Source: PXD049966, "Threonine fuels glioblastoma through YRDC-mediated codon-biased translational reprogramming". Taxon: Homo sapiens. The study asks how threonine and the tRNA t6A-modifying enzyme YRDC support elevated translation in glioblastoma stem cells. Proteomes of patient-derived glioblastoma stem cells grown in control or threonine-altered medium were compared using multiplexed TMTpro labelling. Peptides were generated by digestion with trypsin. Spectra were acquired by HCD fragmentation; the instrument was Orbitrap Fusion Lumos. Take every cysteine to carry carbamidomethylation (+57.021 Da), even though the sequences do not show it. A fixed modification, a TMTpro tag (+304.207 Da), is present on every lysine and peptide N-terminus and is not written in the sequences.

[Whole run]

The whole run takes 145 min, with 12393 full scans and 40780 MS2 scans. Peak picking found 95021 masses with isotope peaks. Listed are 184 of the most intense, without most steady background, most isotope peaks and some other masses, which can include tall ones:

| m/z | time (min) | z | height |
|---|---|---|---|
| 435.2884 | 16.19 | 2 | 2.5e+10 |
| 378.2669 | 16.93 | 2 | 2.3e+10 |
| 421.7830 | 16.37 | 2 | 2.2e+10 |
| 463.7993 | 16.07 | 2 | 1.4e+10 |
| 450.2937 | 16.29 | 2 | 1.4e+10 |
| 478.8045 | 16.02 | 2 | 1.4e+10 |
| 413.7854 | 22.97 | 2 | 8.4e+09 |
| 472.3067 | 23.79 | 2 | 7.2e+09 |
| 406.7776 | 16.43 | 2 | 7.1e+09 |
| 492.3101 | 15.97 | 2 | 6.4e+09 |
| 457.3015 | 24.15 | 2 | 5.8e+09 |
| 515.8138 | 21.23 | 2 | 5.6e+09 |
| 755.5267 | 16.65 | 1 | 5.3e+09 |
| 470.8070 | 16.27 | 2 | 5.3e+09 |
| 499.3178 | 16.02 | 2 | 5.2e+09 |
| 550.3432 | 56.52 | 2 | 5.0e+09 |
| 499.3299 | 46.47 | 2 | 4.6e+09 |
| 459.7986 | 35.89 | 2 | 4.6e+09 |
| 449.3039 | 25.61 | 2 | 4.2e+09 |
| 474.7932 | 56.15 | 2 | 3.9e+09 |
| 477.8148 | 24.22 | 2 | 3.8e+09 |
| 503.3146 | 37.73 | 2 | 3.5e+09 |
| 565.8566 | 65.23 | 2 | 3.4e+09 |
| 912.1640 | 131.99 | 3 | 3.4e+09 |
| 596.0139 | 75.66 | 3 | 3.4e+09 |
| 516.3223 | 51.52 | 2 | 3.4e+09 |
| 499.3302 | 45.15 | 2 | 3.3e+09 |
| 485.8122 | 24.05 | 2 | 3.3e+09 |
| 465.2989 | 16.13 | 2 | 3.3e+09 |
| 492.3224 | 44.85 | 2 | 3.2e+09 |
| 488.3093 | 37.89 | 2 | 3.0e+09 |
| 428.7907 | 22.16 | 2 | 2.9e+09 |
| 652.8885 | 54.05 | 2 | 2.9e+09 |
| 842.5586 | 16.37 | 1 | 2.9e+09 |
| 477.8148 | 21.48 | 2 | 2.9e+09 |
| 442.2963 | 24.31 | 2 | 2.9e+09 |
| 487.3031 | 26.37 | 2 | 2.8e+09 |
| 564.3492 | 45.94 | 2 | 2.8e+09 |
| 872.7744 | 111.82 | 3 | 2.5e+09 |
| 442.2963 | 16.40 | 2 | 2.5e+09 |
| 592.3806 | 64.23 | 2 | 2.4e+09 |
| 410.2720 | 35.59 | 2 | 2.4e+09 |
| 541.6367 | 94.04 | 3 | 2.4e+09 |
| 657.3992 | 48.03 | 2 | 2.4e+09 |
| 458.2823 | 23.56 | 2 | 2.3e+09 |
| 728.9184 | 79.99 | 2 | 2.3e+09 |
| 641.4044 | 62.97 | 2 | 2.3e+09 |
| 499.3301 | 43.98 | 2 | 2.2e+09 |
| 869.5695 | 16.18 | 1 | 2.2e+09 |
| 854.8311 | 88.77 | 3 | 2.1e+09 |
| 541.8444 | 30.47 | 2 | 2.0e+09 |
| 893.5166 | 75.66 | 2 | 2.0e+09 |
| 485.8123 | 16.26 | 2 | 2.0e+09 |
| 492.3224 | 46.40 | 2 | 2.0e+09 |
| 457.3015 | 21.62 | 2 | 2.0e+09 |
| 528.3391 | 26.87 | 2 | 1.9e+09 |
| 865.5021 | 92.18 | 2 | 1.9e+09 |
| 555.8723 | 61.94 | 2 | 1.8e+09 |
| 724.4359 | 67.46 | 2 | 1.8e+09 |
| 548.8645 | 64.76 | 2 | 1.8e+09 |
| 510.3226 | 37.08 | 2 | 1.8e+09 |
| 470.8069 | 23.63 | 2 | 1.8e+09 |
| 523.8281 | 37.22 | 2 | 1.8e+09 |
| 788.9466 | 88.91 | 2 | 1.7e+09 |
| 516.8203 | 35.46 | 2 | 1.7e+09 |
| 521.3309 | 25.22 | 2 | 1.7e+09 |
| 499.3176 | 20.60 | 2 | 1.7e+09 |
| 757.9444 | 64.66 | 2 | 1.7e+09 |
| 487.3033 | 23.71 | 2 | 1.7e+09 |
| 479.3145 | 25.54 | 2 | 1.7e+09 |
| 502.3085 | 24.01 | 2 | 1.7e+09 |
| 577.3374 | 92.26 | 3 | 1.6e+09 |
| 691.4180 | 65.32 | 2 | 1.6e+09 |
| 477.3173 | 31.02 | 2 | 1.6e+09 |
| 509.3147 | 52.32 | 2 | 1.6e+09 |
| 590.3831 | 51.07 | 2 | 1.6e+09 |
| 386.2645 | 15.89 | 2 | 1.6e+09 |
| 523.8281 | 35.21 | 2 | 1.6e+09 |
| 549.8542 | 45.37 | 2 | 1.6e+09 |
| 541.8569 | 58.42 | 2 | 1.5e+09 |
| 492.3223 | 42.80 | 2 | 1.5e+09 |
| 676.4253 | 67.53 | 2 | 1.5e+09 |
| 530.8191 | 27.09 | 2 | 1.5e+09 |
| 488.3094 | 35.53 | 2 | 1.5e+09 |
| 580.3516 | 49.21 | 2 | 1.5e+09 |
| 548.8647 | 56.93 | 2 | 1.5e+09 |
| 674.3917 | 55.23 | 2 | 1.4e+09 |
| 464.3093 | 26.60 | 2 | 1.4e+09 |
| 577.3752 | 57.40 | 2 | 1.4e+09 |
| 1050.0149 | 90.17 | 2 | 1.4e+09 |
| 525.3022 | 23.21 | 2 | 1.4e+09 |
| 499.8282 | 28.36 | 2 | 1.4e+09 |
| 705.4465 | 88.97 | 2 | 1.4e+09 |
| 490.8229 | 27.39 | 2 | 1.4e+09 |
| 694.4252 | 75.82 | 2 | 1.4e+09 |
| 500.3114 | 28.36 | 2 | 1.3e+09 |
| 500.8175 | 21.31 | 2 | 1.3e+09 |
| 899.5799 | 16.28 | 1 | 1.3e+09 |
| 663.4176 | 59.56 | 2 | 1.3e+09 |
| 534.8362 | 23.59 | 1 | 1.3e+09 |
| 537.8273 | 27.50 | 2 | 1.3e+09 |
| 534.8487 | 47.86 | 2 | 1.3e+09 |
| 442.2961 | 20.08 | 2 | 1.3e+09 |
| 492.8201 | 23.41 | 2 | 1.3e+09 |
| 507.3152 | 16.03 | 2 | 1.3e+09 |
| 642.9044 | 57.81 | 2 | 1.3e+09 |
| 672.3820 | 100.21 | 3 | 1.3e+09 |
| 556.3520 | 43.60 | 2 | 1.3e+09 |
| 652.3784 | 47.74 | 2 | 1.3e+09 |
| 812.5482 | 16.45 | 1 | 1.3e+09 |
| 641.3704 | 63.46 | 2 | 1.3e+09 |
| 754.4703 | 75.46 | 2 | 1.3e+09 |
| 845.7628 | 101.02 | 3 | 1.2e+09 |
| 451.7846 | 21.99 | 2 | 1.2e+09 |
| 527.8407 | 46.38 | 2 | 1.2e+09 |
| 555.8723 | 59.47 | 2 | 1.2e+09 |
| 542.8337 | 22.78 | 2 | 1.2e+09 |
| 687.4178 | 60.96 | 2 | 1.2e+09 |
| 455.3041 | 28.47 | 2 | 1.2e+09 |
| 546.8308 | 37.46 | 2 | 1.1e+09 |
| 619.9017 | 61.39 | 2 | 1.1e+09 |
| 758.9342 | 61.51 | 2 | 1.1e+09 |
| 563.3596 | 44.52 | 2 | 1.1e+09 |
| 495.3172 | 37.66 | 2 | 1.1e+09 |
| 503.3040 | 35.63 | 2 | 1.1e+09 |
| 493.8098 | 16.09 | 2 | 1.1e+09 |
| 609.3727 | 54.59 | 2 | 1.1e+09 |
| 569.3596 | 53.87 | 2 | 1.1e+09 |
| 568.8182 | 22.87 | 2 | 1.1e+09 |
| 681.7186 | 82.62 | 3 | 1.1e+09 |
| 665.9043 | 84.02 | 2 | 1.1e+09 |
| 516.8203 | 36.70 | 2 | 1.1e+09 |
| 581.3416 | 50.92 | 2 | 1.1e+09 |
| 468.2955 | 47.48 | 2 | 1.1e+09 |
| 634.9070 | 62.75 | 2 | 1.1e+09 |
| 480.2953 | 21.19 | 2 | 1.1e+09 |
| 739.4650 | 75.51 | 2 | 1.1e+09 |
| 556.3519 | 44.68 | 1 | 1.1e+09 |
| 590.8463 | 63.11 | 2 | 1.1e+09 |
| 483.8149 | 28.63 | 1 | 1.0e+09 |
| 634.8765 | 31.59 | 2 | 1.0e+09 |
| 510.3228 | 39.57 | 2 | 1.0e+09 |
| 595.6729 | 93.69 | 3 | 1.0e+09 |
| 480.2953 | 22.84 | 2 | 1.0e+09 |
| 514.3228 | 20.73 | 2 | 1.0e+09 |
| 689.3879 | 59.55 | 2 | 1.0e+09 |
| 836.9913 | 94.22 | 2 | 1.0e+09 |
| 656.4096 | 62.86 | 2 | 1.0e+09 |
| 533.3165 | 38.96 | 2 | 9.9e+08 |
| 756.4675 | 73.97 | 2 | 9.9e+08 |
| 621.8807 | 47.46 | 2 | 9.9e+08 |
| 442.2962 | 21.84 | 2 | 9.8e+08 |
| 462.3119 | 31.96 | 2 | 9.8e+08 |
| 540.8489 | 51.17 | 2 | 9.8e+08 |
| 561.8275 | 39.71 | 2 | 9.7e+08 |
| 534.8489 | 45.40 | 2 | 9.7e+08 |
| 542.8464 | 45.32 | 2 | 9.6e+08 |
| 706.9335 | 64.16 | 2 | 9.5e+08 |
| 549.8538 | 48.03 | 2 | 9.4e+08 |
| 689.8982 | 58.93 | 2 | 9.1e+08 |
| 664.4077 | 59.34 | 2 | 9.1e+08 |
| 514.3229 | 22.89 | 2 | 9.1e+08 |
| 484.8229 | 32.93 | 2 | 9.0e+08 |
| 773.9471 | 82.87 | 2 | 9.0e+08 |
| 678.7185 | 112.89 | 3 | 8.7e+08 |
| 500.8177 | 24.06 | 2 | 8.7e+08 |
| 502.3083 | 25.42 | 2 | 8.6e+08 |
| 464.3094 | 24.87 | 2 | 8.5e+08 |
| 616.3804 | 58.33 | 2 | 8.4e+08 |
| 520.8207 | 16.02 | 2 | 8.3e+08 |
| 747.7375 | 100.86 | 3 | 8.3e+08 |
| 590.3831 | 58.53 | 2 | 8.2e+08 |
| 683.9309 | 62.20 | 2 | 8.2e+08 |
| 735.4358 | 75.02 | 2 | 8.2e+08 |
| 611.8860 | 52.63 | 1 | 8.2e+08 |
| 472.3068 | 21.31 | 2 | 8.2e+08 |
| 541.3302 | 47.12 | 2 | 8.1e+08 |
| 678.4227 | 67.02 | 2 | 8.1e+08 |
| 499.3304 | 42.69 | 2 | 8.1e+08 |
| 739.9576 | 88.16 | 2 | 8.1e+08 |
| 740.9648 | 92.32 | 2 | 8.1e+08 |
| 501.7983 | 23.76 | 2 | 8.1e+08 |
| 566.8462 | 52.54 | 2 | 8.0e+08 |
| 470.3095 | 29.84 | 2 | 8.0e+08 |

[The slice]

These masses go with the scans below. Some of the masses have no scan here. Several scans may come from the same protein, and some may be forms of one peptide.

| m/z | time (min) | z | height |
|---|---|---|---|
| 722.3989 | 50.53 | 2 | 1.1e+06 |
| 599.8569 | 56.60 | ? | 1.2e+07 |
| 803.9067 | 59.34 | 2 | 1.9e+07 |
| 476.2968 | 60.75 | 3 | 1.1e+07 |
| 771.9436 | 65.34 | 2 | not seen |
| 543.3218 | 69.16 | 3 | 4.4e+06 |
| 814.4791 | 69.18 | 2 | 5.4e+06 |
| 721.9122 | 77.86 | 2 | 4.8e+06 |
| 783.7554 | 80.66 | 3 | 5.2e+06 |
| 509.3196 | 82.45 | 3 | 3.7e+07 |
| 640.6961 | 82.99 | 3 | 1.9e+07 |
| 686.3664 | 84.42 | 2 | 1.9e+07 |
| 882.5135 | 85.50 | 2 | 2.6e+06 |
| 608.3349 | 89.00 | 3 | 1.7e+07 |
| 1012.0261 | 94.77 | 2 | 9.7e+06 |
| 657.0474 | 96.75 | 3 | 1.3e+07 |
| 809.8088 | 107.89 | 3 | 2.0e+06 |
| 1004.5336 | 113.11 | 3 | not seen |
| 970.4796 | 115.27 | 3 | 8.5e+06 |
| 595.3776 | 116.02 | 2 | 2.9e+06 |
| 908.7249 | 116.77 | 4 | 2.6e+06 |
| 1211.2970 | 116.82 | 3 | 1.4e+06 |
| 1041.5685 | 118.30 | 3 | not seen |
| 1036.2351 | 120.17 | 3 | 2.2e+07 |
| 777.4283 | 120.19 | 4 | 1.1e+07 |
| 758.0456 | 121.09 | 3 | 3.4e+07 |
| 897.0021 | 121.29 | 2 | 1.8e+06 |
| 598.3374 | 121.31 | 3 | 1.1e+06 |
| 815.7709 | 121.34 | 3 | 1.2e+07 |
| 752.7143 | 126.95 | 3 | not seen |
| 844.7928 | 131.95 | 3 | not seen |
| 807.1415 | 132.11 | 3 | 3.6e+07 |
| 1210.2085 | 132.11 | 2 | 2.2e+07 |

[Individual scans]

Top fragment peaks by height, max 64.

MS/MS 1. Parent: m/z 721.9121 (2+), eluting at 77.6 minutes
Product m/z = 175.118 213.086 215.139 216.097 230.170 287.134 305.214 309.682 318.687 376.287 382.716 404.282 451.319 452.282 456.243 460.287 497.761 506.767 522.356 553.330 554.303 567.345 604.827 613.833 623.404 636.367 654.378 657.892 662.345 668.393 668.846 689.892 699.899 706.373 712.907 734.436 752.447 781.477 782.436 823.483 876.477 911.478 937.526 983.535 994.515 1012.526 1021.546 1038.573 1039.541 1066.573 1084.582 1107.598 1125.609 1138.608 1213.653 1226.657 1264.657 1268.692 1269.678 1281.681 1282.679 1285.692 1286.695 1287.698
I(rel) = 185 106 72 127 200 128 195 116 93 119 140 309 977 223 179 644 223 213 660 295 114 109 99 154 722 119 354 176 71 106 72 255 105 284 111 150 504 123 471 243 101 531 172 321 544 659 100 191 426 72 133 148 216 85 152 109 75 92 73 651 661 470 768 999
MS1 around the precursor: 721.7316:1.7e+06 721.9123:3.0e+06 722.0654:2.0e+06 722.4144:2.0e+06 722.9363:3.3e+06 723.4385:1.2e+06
Proposed peptide: VYTISDTIAR [99%]
Source protein: Leucine--tRNA ligase, mitochondrial (LARS2, Q15031)
Fragment annotation:
175.118  y1
305.214  intact tag
376.287  a1
404.282  b1
460.287  y4
567.345  b2
662.345  y6
668.393  b3
712.907  prec-H2O++
781.477  b4
876.477  y8
983.535  b6
1039.541  y9
1066.573  b7-H2O
1084.582  b7
1268.692  b9

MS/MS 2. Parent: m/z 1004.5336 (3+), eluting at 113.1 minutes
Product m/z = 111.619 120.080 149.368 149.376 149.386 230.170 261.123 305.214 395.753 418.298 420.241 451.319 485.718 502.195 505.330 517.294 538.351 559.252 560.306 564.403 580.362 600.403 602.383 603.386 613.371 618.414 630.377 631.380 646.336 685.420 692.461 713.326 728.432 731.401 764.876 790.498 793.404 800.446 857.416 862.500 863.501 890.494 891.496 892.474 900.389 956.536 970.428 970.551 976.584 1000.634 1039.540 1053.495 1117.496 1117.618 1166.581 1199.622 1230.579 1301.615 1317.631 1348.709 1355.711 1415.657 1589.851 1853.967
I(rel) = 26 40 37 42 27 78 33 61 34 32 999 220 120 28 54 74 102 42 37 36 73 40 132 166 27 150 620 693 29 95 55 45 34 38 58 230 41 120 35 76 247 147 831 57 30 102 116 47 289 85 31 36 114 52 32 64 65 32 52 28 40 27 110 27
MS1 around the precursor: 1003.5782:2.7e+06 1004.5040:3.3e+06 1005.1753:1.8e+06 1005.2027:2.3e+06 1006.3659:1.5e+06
Proposed peptide: LSLPM[Oxidation]QETQLCSTDSPLPLEK [90%]
Source protein: Golgin subfamily A member 3 (GOLGA3, Q08378)
Fragment annotation:
305.214  intact tag
395.753  y4++
418.298  b1
451.319  y1
505.330  b2
580.362  y2
600.403  b3-H2O
618.414  b3
790.498  y4
862.500  b5
1000.634  y6
1348.709  b9

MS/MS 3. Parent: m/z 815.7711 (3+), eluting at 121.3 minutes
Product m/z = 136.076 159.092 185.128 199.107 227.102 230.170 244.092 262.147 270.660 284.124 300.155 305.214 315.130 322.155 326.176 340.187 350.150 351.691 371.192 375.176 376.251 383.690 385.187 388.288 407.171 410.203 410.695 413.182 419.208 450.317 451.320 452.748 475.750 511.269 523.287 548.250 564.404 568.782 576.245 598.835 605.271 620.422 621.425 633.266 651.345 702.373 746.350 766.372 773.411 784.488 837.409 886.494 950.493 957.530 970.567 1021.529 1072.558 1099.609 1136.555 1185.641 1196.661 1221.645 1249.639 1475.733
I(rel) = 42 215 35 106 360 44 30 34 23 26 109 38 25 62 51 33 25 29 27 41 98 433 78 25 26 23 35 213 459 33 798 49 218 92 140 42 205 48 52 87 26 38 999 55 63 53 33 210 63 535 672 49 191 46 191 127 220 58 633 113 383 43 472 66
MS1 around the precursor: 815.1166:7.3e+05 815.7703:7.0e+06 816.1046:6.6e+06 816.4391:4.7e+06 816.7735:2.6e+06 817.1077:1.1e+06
Proposed peptide: AM[Oxidation]QDALADLPEWYGIK [99%]
Source protein: Leucine--tRNA ligase, mitochondrial (LARS2, Q15031)
Fragment annotation:
136.076  Imm-Y
159.092  Imm-W
185.128  internal-AL
199.107  internal-PE-CO
227.102  internal-PE
244.092  internal-QD
300.155  internal-DAL
305.214  intact tag
315.130  internal-QDA
322.155  internal-WY-CO
340.187  internal-LPE
350.150  internal-WY
371.192  internal-DALA
376.251  b1
407.171  internal-WYG
413.182  internal-PEW
451.320  y1
523.287  b2
564.404  y2
576.245  internal-PEWY
598.835  y7++
621.425  y3
633.266  internal-PEWYG
651.345  b3
702.373  b4-CH4SO
746.350  internal-PEWYGI
766.372  b4
773.411  b5-CH4SO
784.488  y4
837.409  b5
886.494  b6-CH4SO
950.493  b6
957.530  b7-CH4SO
970.567  y5
1021.529  b7
1072.558  b8-CH4SO
1099.609  y6
1136.555  b8
1185.641  b9-CH4SO
1196.661  y7
1221.645  a9
1249.639  b9
1475.733  b11

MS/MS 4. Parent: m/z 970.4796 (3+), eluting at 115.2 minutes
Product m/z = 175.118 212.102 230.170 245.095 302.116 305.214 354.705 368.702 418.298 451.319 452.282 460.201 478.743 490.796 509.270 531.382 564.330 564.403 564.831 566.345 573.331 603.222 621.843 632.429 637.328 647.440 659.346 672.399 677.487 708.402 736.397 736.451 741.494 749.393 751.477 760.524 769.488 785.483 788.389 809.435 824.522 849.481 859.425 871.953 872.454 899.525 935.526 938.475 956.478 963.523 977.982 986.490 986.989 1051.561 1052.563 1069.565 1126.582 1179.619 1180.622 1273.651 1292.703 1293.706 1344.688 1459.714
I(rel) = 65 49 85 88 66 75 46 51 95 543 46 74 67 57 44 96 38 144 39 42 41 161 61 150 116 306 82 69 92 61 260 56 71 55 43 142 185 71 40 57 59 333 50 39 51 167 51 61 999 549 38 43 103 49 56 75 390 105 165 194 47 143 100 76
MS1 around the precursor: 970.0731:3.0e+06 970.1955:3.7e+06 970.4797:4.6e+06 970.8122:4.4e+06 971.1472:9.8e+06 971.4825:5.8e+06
Proposed peptide: GM[Oxidation]QVINPM[Oxidation]GWDAFGLPAENAAVER [99%]
Source protein: Leucine--tRNA ligase, mitochondrial (LARS2, Q15031)
Fragment annotation:
175.118  y1
212.102  internal-NP
245.095  internal-PM[Oxidation]
302.116  internal-PM[Oxidation]G
305.214  intact tag
478.743  y9++
509.270  b2
573.331  b3-CH4SO
603.222  internal-PM[Oxidation]GWD
637.328  b3
659.346  y6
672.399  b4-CH4SO
708.402  a4
736.397  b4
785.483  b5-CH4SO
788.389  y7
849.481  b5
859.425  y8
899.525  b6-CH4SO
935.526  a6
938.475  y9-H2O
956.478  y9
963.523  b6
1051.561  y10-H2O
1052.563  y10-H2O iso1
1069.565  y10
1126.582  y11
1273.651  y12
1344.688  y13
1459.714  y14

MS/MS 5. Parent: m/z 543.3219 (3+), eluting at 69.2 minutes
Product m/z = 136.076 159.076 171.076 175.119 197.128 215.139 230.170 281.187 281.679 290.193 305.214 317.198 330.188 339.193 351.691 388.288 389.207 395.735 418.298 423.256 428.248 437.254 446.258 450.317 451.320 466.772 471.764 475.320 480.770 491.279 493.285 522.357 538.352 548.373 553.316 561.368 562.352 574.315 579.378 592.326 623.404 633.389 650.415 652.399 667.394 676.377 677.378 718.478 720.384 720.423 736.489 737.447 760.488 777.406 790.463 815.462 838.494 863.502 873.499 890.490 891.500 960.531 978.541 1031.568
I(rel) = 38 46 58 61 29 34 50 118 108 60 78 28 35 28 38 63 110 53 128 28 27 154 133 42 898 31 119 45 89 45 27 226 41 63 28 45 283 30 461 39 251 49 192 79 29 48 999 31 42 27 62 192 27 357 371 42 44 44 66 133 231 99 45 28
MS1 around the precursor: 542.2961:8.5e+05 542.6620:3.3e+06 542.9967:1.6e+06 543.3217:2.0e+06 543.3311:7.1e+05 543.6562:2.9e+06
Proposed peptide: LGSDLTSAQK [99%]
Source protein: Golgin subfamily A member 3 (GOLGA3, Q08378)
Fragment annotation:
159.076  internal-SA
197.128  internal-LT-H2O
215.139  internal-LT
281.679  y2-NH3++
290.193  y2++
305.214  intact tag
317.198  y3-NH3++
418.298  b1
451.320  y1
475.320  b2
561.368  y2-H2O
562.352  b3
579.378  y2
633.389  y3-NH3
650.415  y3
677.378  b4
720.423  y4-NH3
737.447  y4
790.463  b5
838.494  y5
873.499  b6-H2O
960.531  b7-H2O
978.541  b7
1031.568  b8-H2O

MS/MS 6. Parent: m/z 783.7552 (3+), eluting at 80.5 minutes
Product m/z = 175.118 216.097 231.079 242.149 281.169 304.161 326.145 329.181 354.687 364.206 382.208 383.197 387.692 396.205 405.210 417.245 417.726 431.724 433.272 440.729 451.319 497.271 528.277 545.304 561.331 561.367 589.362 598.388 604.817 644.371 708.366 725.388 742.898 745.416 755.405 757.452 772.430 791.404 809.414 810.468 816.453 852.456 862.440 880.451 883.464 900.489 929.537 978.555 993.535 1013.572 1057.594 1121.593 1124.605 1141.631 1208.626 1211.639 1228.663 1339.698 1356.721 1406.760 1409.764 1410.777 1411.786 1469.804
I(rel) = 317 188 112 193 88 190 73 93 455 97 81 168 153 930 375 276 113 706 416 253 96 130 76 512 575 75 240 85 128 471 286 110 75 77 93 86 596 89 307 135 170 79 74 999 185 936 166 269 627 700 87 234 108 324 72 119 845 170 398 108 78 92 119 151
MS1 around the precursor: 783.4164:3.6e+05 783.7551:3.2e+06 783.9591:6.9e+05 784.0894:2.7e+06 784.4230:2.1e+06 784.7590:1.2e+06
Proposed peptide: QQM[Oxidation]TALQSQLQQVQLER [99%]
Source protein: Golgin subfamily A member 3 (GOLGA3, Q08378)
Fragment annotation:
175.118  y1
216.097  internal-QS
242.149  internal-LQ
304.161  y2
329.181  internal-LQS
417.245  y3
433.272  b1
528.277  y4-NH3
545.304  y4
561.331  b2
644.371  y5
708.366  b3
745.416  b4-CH4SO
755.405  y6-NH3
772.430  y6
791.404  b4-H2O
809.414  b4
816.453  b5-CH4SO
852.456  a5
862.440  b5-H2O
880.451  b5
883.464  y7-NH3
900.489  y7
929.537  b6-CH4SO
993.535  b6
1013.572  y8
1057.594  b7-CH4SO
1121.593  b7
1124.605  y9-NH3
1141.631  y9
1208.626  b8
1211.639  y10-NH3
1228.663  y10
1339.698  y11-NH3
1356.721  y11
1469.804  y12

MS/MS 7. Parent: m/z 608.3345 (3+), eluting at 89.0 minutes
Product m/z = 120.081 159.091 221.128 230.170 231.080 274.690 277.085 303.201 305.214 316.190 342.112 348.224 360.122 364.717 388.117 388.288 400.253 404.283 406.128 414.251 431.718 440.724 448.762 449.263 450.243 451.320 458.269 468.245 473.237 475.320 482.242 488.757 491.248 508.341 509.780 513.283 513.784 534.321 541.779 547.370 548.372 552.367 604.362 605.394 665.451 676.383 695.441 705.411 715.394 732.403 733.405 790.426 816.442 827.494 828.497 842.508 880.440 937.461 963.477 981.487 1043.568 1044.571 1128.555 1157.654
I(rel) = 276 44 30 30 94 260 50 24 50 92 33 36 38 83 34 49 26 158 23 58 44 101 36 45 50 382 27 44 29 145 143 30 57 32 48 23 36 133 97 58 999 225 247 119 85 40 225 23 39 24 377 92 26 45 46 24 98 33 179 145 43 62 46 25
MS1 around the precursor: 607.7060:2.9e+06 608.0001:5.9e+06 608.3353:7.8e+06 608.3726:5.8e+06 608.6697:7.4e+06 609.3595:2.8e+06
Proposed peptide: VAEEM[Oxidation]TFFPK [99%]
Source protein: Torsin-1A (TOR1A, O14656)
Fragment annotation:
120.081  Imm-F
274.690  y2++
277.085  internal-EM[Oxidation]
305.214  intact tag
348.224  y3++
388.117  internal-EEM[Oxidation]-H2O
404.283  b1
406.128  internal-EEM[Oxidation]
451.320  y1
475.320  b2
548.372  y2
604.362  b3
695.441  y3
705.411  a4
715.394  b4-H2O
733.405  b4
816.442  b5-CH4SO
842.508  y4
880.440  b5
963.477  b6-H2O
981.487  b6
1128.555  b7

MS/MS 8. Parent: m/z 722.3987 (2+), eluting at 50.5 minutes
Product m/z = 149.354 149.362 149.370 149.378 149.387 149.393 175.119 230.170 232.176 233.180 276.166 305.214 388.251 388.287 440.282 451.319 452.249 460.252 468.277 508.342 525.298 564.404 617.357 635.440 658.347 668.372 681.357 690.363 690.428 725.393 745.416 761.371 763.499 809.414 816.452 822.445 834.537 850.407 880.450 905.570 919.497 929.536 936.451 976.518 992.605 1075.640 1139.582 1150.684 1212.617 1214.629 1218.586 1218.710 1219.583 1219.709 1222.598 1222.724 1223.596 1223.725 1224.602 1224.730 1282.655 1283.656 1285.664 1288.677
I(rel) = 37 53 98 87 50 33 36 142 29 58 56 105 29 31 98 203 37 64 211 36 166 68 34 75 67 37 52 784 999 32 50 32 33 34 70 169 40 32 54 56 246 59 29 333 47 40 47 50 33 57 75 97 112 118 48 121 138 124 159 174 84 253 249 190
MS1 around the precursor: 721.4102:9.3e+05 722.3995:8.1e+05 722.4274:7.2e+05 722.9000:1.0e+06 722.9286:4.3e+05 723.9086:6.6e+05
Proposed peptide: YGPPGCGK [99%]
Source protein: Transitional endoplasmic reticulum ATPase (VCP, P55072) (or a close relative)
Fragment annotation:
305.214  intact tag
440.282  a1
451.319  y1
460.252  y6++
468.277  b1
508.342  y2
525.298  b2
668.372  y3
725.393  y4
822.445  y5
919.497  y6
936.451  b6
976.518  y7

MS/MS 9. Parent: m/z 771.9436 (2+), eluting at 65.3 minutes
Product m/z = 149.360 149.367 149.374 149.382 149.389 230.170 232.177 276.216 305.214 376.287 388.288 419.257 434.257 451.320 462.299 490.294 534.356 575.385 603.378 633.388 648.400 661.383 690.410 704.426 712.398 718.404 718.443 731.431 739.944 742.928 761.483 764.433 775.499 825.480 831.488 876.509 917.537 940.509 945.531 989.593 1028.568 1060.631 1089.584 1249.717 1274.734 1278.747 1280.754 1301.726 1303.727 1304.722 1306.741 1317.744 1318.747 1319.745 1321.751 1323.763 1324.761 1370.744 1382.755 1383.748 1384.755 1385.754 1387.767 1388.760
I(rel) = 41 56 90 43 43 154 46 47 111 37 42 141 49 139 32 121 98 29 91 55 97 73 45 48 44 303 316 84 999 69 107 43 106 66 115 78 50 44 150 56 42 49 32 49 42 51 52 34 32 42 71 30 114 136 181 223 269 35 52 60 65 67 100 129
Proposed peptide: DIQGLNM[Oxidation]K [65%]
Source protein: Casein kinase II subunit alpha'-interacting protein (CSNK2A2IP, A0A1B0GTH6), if the peptide is right
Fragment annotation:
305.214  intact tag
451.320  y1
534.356  y2-CH4SO
633.388  a3
648.400  y3-CH4SO
661.383  b3
690.410  a4
712.398  y3
718.404  b4
739.944  prec-CH4SO++
761.483  y4-CH4SO
825.480  y4
831.488  b5
917.537  a6
945.531  b6
1028.568  b7-CH4SO

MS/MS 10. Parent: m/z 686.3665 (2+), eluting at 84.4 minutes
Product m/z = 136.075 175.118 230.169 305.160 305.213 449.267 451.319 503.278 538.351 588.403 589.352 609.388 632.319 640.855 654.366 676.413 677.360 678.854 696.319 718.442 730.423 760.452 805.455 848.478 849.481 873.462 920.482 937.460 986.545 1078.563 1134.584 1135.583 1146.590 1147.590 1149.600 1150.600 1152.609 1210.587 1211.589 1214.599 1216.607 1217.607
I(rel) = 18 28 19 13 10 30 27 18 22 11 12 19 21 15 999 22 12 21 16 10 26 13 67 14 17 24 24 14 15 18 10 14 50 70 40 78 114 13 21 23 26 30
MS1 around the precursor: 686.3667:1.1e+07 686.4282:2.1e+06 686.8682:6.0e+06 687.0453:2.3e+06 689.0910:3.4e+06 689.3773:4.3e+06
Proposed peptide: M[Oxidation]DELQLFR [90%]
Source protein: Transitional endoplasmic reticulum ATPase (VCP, P55072)
Fragment annotation:
175.118  y1
305.160  y2-NH3
305.213  intact tag
503.278  b2-CH4SO
632.319  b3-CH4SO
654.366  prec-CH4SO++
676.413  y5
677.360  prec-H2O++
696.319  b3
805.455  y6
873.462  b5-CH4SO
920.482  y7
937.460  b5
986.545  b6-CH4SO

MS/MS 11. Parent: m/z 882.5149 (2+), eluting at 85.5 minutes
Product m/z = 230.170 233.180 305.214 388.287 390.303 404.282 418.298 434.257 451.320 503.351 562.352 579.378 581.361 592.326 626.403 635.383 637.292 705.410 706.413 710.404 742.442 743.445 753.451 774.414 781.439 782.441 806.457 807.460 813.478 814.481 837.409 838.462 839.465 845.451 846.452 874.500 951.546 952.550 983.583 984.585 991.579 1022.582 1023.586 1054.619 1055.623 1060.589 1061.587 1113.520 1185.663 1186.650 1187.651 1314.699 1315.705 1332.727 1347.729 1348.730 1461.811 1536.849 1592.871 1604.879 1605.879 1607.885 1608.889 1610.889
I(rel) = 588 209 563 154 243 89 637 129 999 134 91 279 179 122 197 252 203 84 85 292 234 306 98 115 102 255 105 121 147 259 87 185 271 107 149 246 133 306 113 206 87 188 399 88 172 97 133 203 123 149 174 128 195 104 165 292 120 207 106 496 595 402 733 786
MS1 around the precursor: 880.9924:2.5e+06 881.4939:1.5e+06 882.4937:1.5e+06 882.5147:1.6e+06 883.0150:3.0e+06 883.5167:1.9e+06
Proposed peptide: LYEAGLAYQK [99%]
Source protein: Leucine--tRNA ligase, mitochondrial (LARS2, Q15031)
Fragment annotation:
305.214  intact tag
390.303  a1
418.298  b1
451.320  y1
562.352  y2-NH3
579.378  y2
581.361  b2
710.404  b3
742.442  y3
753.451  a4
781.439  b4
813.478  y4
838.462  b5
951.546  b6
983.583  y6
1022.582  b7
1054.619  y7

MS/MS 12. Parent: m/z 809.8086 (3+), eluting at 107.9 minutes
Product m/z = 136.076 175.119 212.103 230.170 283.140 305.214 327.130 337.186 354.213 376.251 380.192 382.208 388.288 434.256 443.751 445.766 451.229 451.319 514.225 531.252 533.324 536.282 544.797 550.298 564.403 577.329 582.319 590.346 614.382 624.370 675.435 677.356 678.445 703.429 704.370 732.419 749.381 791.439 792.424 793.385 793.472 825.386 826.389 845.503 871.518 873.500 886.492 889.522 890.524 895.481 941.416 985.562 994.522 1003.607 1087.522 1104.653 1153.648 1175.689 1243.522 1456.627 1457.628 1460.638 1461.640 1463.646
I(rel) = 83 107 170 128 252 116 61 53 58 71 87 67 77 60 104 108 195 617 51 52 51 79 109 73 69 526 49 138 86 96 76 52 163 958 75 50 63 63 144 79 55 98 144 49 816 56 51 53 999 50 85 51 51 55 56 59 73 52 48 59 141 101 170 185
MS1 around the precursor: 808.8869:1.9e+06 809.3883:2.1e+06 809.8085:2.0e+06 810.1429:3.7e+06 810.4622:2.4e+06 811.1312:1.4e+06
Proposed peptide: EVGIPAPNAVATLPDNIK [99%]
Source protein: Zinc finger protein 609 (ZNF609, O15014)
Fragment annotation:
212.103  internal-PN
283.140  internal-APN
305.214  intact tag
327.130  internal-PDN
380.192  internal-PAPN
382.208  internal-PNAV
434.256  b1
445.766  y5++
451.229  internal-PAPNA
451.319  y1
533.324  b2
550.298  internal-PAPNAV
564.403  y2
590.346  b3
675.435  a4
678.445  y3
703.429  b4
793.472  y4
871.518  b6
873.500  y5-NH3
890.524  y5
1003.607  y6
1104.653  y7
1153.648  b9
1175.689  y8

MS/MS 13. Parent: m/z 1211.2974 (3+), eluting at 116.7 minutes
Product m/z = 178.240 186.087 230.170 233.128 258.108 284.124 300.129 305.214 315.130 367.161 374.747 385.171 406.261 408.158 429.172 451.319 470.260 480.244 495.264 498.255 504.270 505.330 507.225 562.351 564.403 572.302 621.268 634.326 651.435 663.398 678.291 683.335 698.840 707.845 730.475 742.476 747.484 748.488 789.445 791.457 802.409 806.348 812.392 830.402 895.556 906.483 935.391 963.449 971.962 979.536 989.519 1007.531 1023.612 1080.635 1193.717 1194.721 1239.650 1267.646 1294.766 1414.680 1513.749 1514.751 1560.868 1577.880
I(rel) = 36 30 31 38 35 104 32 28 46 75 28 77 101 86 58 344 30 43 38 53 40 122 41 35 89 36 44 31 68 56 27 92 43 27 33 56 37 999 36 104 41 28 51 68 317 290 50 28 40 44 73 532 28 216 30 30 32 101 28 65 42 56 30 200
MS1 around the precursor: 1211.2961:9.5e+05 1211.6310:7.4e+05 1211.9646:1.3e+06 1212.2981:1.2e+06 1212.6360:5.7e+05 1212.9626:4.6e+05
Proposed peptide: TVGTQDTPYM[Oxidation]VNGQEIPADTLGQFPSIK [99%]
Source protein: Golgin subfamily A member 3 (GOLGA3, Q08378)
Fragment annotation:
186.087  internal-GQ
258.108  internal-QE
284.124  internal-PAD
300.129  internal-NGQ
305.214  intact tag
315.130  internal-GQE
374.747  y4++
385.171  internal-PADT
406.261  b1
408.158  internal-PYM[Oxidation]
429.172  internal-NGQE
451.319  y1
498.255  internal-PADTL
505.330  b2
507.225  internal-PYM[Oxidation]V
562.351  b3
564.403  y2
621.268  internal-PYM[Oxidation]VN
651.435  y3
663.398  b4
678.291  internal-PYM[Oxidation]VNG
730.475  y4-H2O
748.488  y4
789.445  y12++
791.457  b5
895.556  y5
906.483  b6
979.536  a7
989.519  b7-H2O
1007.531  b7
1023.612  y6
1080.635  y7
1193.717  y8
1194.721  y8 iso1
1239.650  a9
1267.646  b9
1294.766  y9
1414.680  b10
1513.749  b11
1514.751  b11 iso1
1560.868  y12-NH3
1577.880  y12

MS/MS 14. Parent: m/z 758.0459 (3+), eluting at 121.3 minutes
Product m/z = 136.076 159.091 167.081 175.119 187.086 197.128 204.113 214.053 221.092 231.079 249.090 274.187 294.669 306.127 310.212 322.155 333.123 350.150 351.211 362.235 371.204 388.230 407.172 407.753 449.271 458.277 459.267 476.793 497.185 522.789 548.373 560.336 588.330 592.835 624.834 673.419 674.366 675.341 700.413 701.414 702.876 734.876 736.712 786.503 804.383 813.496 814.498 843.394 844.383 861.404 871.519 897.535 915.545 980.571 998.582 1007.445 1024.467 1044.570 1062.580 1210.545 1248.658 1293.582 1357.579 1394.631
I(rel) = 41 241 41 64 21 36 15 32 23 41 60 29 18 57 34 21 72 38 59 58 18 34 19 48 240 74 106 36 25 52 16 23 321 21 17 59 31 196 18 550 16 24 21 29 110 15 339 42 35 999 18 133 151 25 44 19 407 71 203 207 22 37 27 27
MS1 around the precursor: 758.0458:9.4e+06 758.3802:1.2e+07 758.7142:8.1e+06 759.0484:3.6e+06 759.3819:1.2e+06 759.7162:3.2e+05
Proposed peptide: no peptide assigned

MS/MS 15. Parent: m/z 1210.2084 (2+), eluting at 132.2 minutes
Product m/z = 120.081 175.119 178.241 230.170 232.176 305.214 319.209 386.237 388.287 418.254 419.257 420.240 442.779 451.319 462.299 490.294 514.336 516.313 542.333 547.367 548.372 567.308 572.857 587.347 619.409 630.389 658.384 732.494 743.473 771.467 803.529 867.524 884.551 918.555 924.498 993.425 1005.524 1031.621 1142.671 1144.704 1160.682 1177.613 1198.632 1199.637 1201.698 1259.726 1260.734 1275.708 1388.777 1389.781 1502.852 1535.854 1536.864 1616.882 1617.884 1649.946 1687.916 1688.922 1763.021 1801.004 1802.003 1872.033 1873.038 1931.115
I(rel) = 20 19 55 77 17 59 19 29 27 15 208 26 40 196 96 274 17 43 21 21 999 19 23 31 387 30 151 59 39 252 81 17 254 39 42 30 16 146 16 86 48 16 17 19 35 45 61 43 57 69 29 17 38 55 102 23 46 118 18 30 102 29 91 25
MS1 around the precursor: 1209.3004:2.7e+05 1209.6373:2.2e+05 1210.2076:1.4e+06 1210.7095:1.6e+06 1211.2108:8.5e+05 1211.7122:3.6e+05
Proposed peptide: NAPAIIFIDELDAIAPK [99%]
Source protein: Transitional endoplasmic reticulum ATPase (VCP, P55072)
Fragment annotation:
120.081  Imm-F
305.214  intact tag
419.257  b1
451.319  y1
462.299  a2
490.294  b2
542.333  internal-PAIIF
548.372  y2
587.347  b3
619.409  y3
630.389  a4
658.384  b4
732.494  y4
743.473  a5
771.467  b5
803.529  y5
867.524  b6-NH3
884.551  b6
918.555  y6
1031.621  b7
1142.671  y8-H2O
1144.704  b8
1160.682  y8
1201.698  prec-NH3++
1259.726  b9
1260.734  b9 iso1
1275.708  y9
1388.777  b10
1389.781  b10 iso1
1535.854  y11
1616.882  b12
1617.884  b12 iso1
1687.916  b13
1801.004  b14
1872.033  b15

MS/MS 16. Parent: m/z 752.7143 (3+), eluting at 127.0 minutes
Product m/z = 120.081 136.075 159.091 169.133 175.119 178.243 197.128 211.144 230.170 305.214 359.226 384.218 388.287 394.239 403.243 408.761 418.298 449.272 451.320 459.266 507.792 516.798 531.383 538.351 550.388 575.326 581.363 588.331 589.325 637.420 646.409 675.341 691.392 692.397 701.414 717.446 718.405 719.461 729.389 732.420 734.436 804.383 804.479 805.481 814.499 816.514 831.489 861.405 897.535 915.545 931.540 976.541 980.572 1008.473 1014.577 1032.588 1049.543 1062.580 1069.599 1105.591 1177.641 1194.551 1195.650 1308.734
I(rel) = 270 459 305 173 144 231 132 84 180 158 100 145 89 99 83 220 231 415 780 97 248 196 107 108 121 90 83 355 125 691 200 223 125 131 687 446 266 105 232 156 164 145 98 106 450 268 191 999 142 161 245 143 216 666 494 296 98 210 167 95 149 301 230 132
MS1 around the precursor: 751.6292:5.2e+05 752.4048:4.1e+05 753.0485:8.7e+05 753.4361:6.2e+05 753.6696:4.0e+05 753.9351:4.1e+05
Proposed peptide: GPELLTM[Oxidation]WFGESEANVR [99%]
Source protein: Transitional endoplasmic reticulum ATPase (VCP, P55072)
Fragment annotation:
120.081  Imm-F
159.091  Imm-W
175.119  y1
305.214  intact tag
459.266  y4
588.331  b3
675.341  y6
701.414  b4
804.383  y7
814.499  b5
861.405  y8
897.535  b6-H2O
915.545  b6
1008.473  y9
1062.580  b7
1194.551  y10

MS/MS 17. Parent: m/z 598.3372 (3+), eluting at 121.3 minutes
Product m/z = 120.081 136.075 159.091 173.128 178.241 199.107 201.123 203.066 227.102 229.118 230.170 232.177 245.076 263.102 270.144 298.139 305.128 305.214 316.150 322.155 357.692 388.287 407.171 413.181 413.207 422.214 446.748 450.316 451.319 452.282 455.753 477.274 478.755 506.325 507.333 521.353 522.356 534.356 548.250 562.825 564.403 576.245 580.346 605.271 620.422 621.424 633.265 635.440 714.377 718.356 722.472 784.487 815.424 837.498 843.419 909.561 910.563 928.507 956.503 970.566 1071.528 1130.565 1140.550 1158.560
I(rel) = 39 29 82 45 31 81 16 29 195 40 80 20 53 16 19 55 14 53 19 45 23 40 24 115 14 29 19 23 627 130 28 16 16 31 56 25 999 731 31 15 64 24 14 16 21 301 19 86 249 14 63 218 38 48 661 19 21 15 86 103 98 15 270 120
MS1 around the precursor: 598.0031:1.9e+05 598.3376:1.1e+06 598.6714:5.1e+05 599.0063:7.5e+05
Proposed peptide: FFDELDSIAK [99%]
Source protein: Transitional endoplasmic reticulum ATPase (VCP, P55072)
Fragment annotation:
120.081  Imm-F
173.128  internal-SI-CO
201.123  internal-SI
203.066  internal-DS
229.118  internal-LD
245.076  internal-DE
263.102  internal-FD
298.139  internal-LDS-H2O
305.214  intact tag
316.150  internal-LDS
451.319  y1
452.282  b1
522.356  y2
635.440  y3
714.377  b3
722.472  y4
815.424  a4
837.498  y5
843.419  b4
928.507  a5
956.503  b5
1071.528  b6
1130.565  a7
1140.550  b7-H2O
1158.560  b7

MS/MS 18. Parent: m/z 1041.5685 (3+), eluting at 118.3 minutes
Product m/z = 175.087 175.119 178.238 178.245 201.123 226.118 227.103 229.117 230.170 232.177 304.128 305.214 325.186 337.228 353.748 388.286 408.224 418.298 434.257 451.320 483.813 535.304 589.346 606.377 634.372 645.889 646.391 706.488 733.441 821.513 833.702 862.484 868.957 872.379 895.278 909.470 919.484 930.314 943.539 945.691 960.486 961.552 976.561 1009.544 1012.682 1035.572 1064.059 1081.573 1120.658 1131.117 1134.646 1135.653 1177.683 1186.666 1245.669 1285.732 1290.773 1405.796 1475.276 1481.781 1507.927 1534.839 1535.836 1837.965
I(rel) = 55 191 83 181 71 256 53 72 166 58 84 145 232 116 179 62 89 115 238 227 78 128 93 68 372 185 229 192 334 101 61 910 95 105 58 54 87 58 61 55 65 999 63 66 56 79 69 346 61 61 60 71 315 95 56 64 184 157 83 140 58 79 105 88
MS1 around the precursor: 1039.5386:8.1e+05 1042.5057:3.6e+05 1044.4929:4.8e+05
Proposed peptide: ETVVEVPQVTW[Oxidation]EDIGGLEDVKR [90%]
Source protein: Transitional endoplasmic reticulum ATPase (VCP, P55072)
Fragment annotation:
175.119  y1
201.123  internal-TV
226.118  internal-PQ
229.117  internal-VE
304.128  internal-TW[Oxidation]
305.214  intact tag
325.186  internal-VPQ
353.748  y3++
434.257  b1
535.304  b2
589.346  y8++
606.377  a3
634.372  b3
645.889  y9++
646.391  y9++ iso1
706.488  y3
733.441  b4
821.513  y4
862.484  b5
868.957  y12++
919.484  y13++
943.539  b6-H2O
961.552  b6
1035.572  prec-H2O+++
1081.573  y16++
1120.658  y7
1131.117  y17++
1177.683  y8
1186.666  b8
1285.732  b9
1290.773  y9
1405.796  y10
1534.839  y11
1535.836  y11 iso1
1837.965  y13

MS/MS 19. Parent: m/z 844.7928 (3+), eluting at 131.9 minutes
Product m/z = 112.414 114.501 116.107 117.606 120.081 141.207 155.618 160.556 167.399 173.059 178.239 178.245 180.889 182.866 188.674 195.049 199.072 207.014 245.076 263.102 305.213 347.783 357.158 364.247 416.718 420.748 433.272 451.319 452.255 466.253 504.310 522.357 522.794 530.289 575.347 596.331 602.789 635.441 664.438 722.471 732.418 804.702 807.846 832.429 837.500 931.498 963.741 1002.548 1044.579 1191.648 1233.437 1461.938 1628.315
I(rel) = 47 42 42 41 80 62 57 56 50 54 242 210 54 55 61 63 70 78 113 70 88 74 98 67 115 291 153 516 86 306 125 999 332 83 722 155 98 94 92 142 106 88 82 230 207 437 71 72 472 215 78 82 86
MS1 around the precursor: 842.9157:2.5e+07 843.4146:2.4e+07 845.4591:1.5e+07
Relative to scan 17, the neutral mass is about 739.37 Da heavier. Shared peaks include scan 17's y1, y2, y3, y4 and y5. Shifted by that mass: scan 17's b1 to 1191.648 (b8 here).
Proposed peptide: QAAPCVLFFDELDSIAK [99%]
Source protein: Transitional endoplasmic reticulum ATPase (VCP, P55072)
Fragment annotation:
120.081  Imm-F
245.076  internal-DE
263.102  internal-FD
305.213  intact tag
357.158  internal-PCV
433.272  b1
451.319  y1
504.310  b2
522.357  y2
575.347  b3
635.441  y3
722.471  y4
832.429  b5
837.500  y5
931.498  b6
1044.579  b7
1191.648  b8

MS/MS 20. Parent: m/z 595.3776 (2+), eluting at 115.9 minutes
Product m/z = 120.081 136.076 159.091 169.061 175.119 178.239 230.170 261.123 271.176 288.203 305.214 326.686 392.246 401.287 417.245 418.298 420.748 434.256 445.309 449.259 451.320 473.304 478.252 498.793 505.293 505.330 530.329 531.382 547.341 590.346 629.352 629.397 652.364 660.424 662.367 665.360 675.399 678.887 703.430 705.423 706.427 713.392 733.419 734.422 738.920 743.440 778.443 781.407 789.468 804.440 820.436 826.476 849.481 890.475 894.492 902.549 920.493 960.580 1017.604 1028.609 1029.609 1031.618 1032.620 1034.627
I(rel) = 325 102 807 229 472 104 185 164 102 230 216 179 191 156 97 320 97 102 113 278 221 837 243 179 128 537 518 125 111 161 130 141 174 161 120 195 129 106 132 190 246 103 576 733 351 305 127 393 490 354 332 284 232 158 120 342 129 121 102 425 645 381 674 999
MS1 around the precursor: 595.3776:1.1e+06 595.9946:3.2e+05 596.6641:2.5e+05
Proposed peptide: LLEELLR [65%]; ILEELLR [20%]
The I/L forms fit the peaks equally well.
Source protein: Golgin subfamily A member 3 (GOLGA3, Q08378) (or a close relative)
Fragment annotation (first sequence):
175.119  y1
271.176  y2-NH3
288.203  y2
305.214  intact tag
401.287  y3
418.298  b1
530.329  y4
531.382  b2
660.424  b3
789.468  b4
902.549  b5

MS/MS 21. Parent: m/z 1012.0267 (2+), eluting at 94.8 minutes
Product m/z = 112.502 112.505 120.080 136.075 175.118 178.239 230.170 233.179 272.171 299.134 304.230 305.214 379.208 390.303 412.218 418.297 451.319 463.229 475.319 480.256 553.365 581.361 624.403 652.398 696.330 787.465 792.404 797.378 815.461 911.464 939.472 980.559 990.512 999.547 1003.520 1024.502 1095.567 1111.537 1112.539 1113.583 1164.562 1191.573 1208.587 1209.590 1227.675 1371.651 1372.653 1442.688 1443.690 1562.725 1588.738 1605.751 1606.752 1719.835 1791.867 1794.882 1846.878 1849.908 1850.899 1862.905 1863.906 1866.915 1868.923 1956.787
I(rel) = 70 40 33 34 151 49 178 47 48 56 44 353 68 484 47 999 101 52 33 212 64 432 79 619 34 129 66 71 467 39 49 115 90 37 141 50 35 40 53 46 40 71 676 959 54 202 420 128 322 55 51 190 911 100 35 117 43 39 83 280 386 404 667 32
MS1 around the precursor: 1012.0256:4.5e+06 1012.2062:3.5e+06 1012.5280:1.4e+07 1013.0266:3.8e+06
Proposed peptide: IYAYPSNITSETGFR [99%]
Source protein: Transmembrane protein 192 (TMEM192, Q8IY95)
Fragment annotation:
120.080  Imm-F
136.075  Imm-Y
175.118  y1
299.134  internal-PSN
305.214  intact tag
379.208  y3
390.303  a1
412.218  internal-PSNI
418.297  b1
463.229  y4-NH3
480.256  y4
553.365  a2
581.361  b2
624.403  a3
652.398  b3
696.330  y6
787.465  a4
797.378  y7
815.461  b4
999.547  b6
1003.520  prec-NH3++
1024.502  y9
1095.567  b7-H2O
1111.537  y10
1112.539  y10 iso1
1113.583  b7
1208.587  y11
1209.590  y11 iso1
1371.651  y12
1442.688  y13
1588.738  y14-NH3
1605.751  y14

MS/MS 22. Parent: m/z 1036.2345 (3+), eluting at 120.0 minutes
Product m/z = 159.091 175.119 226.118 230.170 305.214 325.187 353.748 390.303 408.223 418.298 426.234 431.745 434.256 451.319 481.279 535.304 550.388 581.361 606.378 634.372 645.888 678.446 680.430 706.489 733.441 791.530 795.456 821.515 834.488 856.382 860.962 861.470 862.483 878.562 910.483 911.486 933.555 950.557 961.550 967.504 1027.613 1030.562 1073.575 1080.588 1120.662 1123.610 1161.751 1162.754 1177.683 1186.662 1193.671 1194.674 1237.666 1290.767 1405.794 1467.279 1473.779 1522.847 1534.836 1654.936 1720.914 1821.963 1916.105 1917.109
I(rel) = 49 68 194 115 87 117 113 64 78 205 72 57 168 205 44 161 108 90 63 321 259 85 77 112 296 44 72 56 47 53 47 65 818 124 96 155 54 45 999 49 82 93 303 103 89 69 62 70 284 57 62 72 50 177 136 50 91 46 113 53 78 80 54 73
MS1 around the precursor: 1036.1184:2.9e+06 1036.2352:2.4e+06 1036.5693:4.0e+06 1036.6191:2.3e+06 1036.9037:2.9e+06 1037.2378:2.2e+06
Against scan 18, the neutral mass is about 16.00 Da lighter. The peaks in common include that scan's y3++, y4, y7, y8, y9, y9++, y10 and y11. Shifted by that mass, divided by the ion's charge: scan 18's y12++ to 860.962, y13 to 1821.963, y13++ to 911.486, y16++ to 1073.575.
Proposed peptide: ETVVEVPQVTWEDIGGLEDVKR [99%]
Source protein: Transitional endoplasmic reticulum ATPase (VCP, P55072)
Fragment annotation:
159.091  Imm-W
175.119  y1
226.118  internal-PQ
305.214  intact tag
325.187  internal-VPQ
353.748  y3++
426.234  internal-PQVT
434.256  b1
535.304  b2
606.378  a3
634.372  b3
645.888  y9++
706.489  y3
733.441  b4
821.515  y4
834.488  a5
860.962  y12++
861.470  y12++ iso1
862.483  b5
911.486  y13++
933.555  a6
950.557  y5
961.550  b6
1030.562  prec-NH3+++
1073.575  y16++
1120.662  y7
1177.683  y8
1186.662  b8
1290.767  y9
1405.794  y10
1534.836  y11
1720.914  y12
1821.963  y13

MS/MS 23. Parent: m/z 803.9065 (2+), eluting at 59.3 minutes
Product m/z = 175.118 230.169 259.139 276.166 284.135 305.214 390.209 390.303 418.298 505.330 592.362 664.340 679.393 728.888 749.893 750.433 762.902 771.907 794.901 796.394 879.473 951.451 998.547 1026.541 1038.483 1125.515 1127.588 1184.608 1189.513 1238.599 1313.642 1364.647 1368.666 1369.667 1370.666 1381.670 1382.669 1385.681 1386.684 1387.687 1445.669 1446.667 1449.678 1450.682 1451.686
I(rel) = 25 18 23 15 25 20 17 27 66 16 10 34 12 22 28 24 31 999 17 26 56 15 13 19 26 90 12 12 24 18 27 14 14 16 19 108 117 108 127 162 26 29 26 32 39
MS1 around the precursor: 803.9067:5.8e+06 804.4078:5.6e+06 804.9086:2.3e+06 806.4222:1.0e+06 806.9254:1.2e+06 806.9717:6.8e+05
Proposed peptide: LSSSAEFTGM[Oxidation]TR [90%]
Source protein: Leucine--tRNA ligase, mitochondrial (LARS2, Q15031)
Fragment annotation:
175.118  y1
259.139  y2-NH3
276.166  y2
305.214  intact tag
390.303  a1
418.298  b1
505.330  b2
592.362  b3
664.340  y6-CH4SO
679.393  b4
750.433  b5
771.907  prec-CH4SO++
794.901  prec-H2O++
879.473  b6
951.451  y9-CH4SO
998.547  a7
1026.541  b7
1038.483  y10-CH4SO
1125.515  y11-CH4SO
1127.588  b8
1184.608  b9
1189.513  y11
1313.642  b10-H2O

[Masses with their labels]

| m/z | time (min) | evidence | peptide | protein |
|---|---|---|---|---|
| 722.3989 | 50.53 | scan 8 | YGPPGCGK | VCP (or a close relative) |
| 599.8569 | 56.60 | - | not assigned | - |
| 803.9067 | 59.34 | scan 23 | LSSSAEFTGM[Oxidation]TR | LARS2 |
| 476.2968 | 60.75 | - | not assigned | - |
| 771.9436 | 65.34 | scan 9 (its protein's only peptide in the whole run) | DIQGLNM[Oxidation]K (uncertain) | CSNK2A2IP, if the peptide is right (rests on one peptide) |
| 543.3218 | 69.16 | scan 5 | LGSDLTSAQK | GOLGA3 |
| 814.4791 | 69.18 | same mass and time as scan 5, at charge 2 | LGSDLTSAQK | GOLGA3 |
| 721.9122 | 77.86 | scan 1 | VYTISDTIAR | LARS2 |
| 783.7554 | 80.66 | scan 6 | QQM[Oxidation]TALQSQLQQVQLER | GOLGA3 |
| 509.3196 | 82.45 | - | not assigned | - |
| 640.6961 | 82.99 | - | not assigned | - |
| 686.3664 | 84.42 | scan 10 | M[Oxidation]DELQLFR | VCP |
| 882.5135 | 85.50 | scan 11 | LYEAGLAYQK | LARS2 |
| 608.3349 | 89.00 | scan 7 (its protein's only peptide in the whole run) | VAEEM[Oxidation]TFFPK | TOR1A (rests on one peptide) |
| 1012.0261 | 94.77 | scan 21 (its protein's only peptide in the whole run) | IYAYPSNITSETGFR | TMEM192 (rests on one peptide) |
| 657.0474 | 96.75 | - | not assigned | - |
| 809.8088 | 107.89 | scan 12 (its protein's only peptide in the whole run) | EVGIPAPNAVATLPDNIK | ZNF609 (rests on one peptide) |
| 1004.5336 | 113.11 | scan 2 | LSLPM[Oxidation]QETQLCSTDSPLPLEK | GOLGA3 |
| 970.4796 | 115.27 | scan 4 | GM[Oxidation]QVINPM[Oxidation]GWDAFGLPAENAAVER | LARS2 |
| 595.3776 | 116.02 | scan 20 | LLEELLR (I or L uncertain) | GOLGA3 (or a close relative) |
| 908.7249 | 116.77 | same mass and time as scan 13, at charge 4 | TVGTQDTPYM[Oxidation]VNGQEIPADTLGQFPSIK | GOLGA3 |
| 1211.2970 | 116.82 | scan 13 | TVGTQDTPYM[Oxidation]VNGQEIPADTLGQFPSIK | GOLGA3 |
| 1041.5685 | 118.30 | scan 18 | ETVVEVPQVTW[Oxidation]EDIGGLEDVKR | VCP |
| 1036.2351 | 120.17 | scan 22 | ETVVEVPQVTWEDIGGLEDVKR | VCP |
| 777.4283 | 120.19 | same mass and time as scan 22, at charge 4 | ETVVEVPQVTWEDIGGLEDVKR | VCP |
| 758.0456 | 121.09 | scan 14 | not assigned | - |
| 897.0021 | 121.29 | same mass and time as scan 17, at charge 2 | FFDELDSIAK | VCP |
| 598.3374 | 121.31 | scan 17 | FFDELDSIAK | VCP |
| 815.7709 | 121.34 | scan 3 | AM[Oxidation]QDALADLPEWYGIK | LARS2 |
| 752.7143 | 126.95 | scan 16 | GPELLTM[Oxidation]WFGESEANVR | VCP |
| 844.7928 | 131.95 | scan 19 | QAAPCVLFFDELDSIAK | VCP |
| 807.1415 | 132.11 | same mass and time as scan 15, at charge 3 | NAPAIIFIDELDAIAPK | VCP |
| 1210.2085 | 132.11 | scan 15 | NAPAIIFIDELDAIAPK | VCP |

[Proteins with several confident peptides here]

- Scans 1, 3, 4, 11 and 23: 5 peptides of Leucine--tRNA ligase, mitochondrial (LARS2, Q15031). These scans cover residues 104-113, 119-142, 192-201, 251-266 and 408-419 of its 903 residues.
- Scans 2, 5, 6, 13 and 20: 5 peptides of Golgin subfamily A member 3 (GOLGA3, Q08378). These scans cover residues 126-146, 335-362, 538-554, 981-990 and 1409-1415 of its 1498 residues. 1 of the peptides could also come from a close relative.
- Scans 8, 10, 15, 16, 17, 18, 19 and 22: 7 peptides of Transitional endoplasmic reticulum ATPase (VCP, P55072). These scans cover residues 46-53, 296-312, 466-487, 517-524, 544-560 and 568-584 of its 806 residues. 1 of the peptides could also come from a close relative.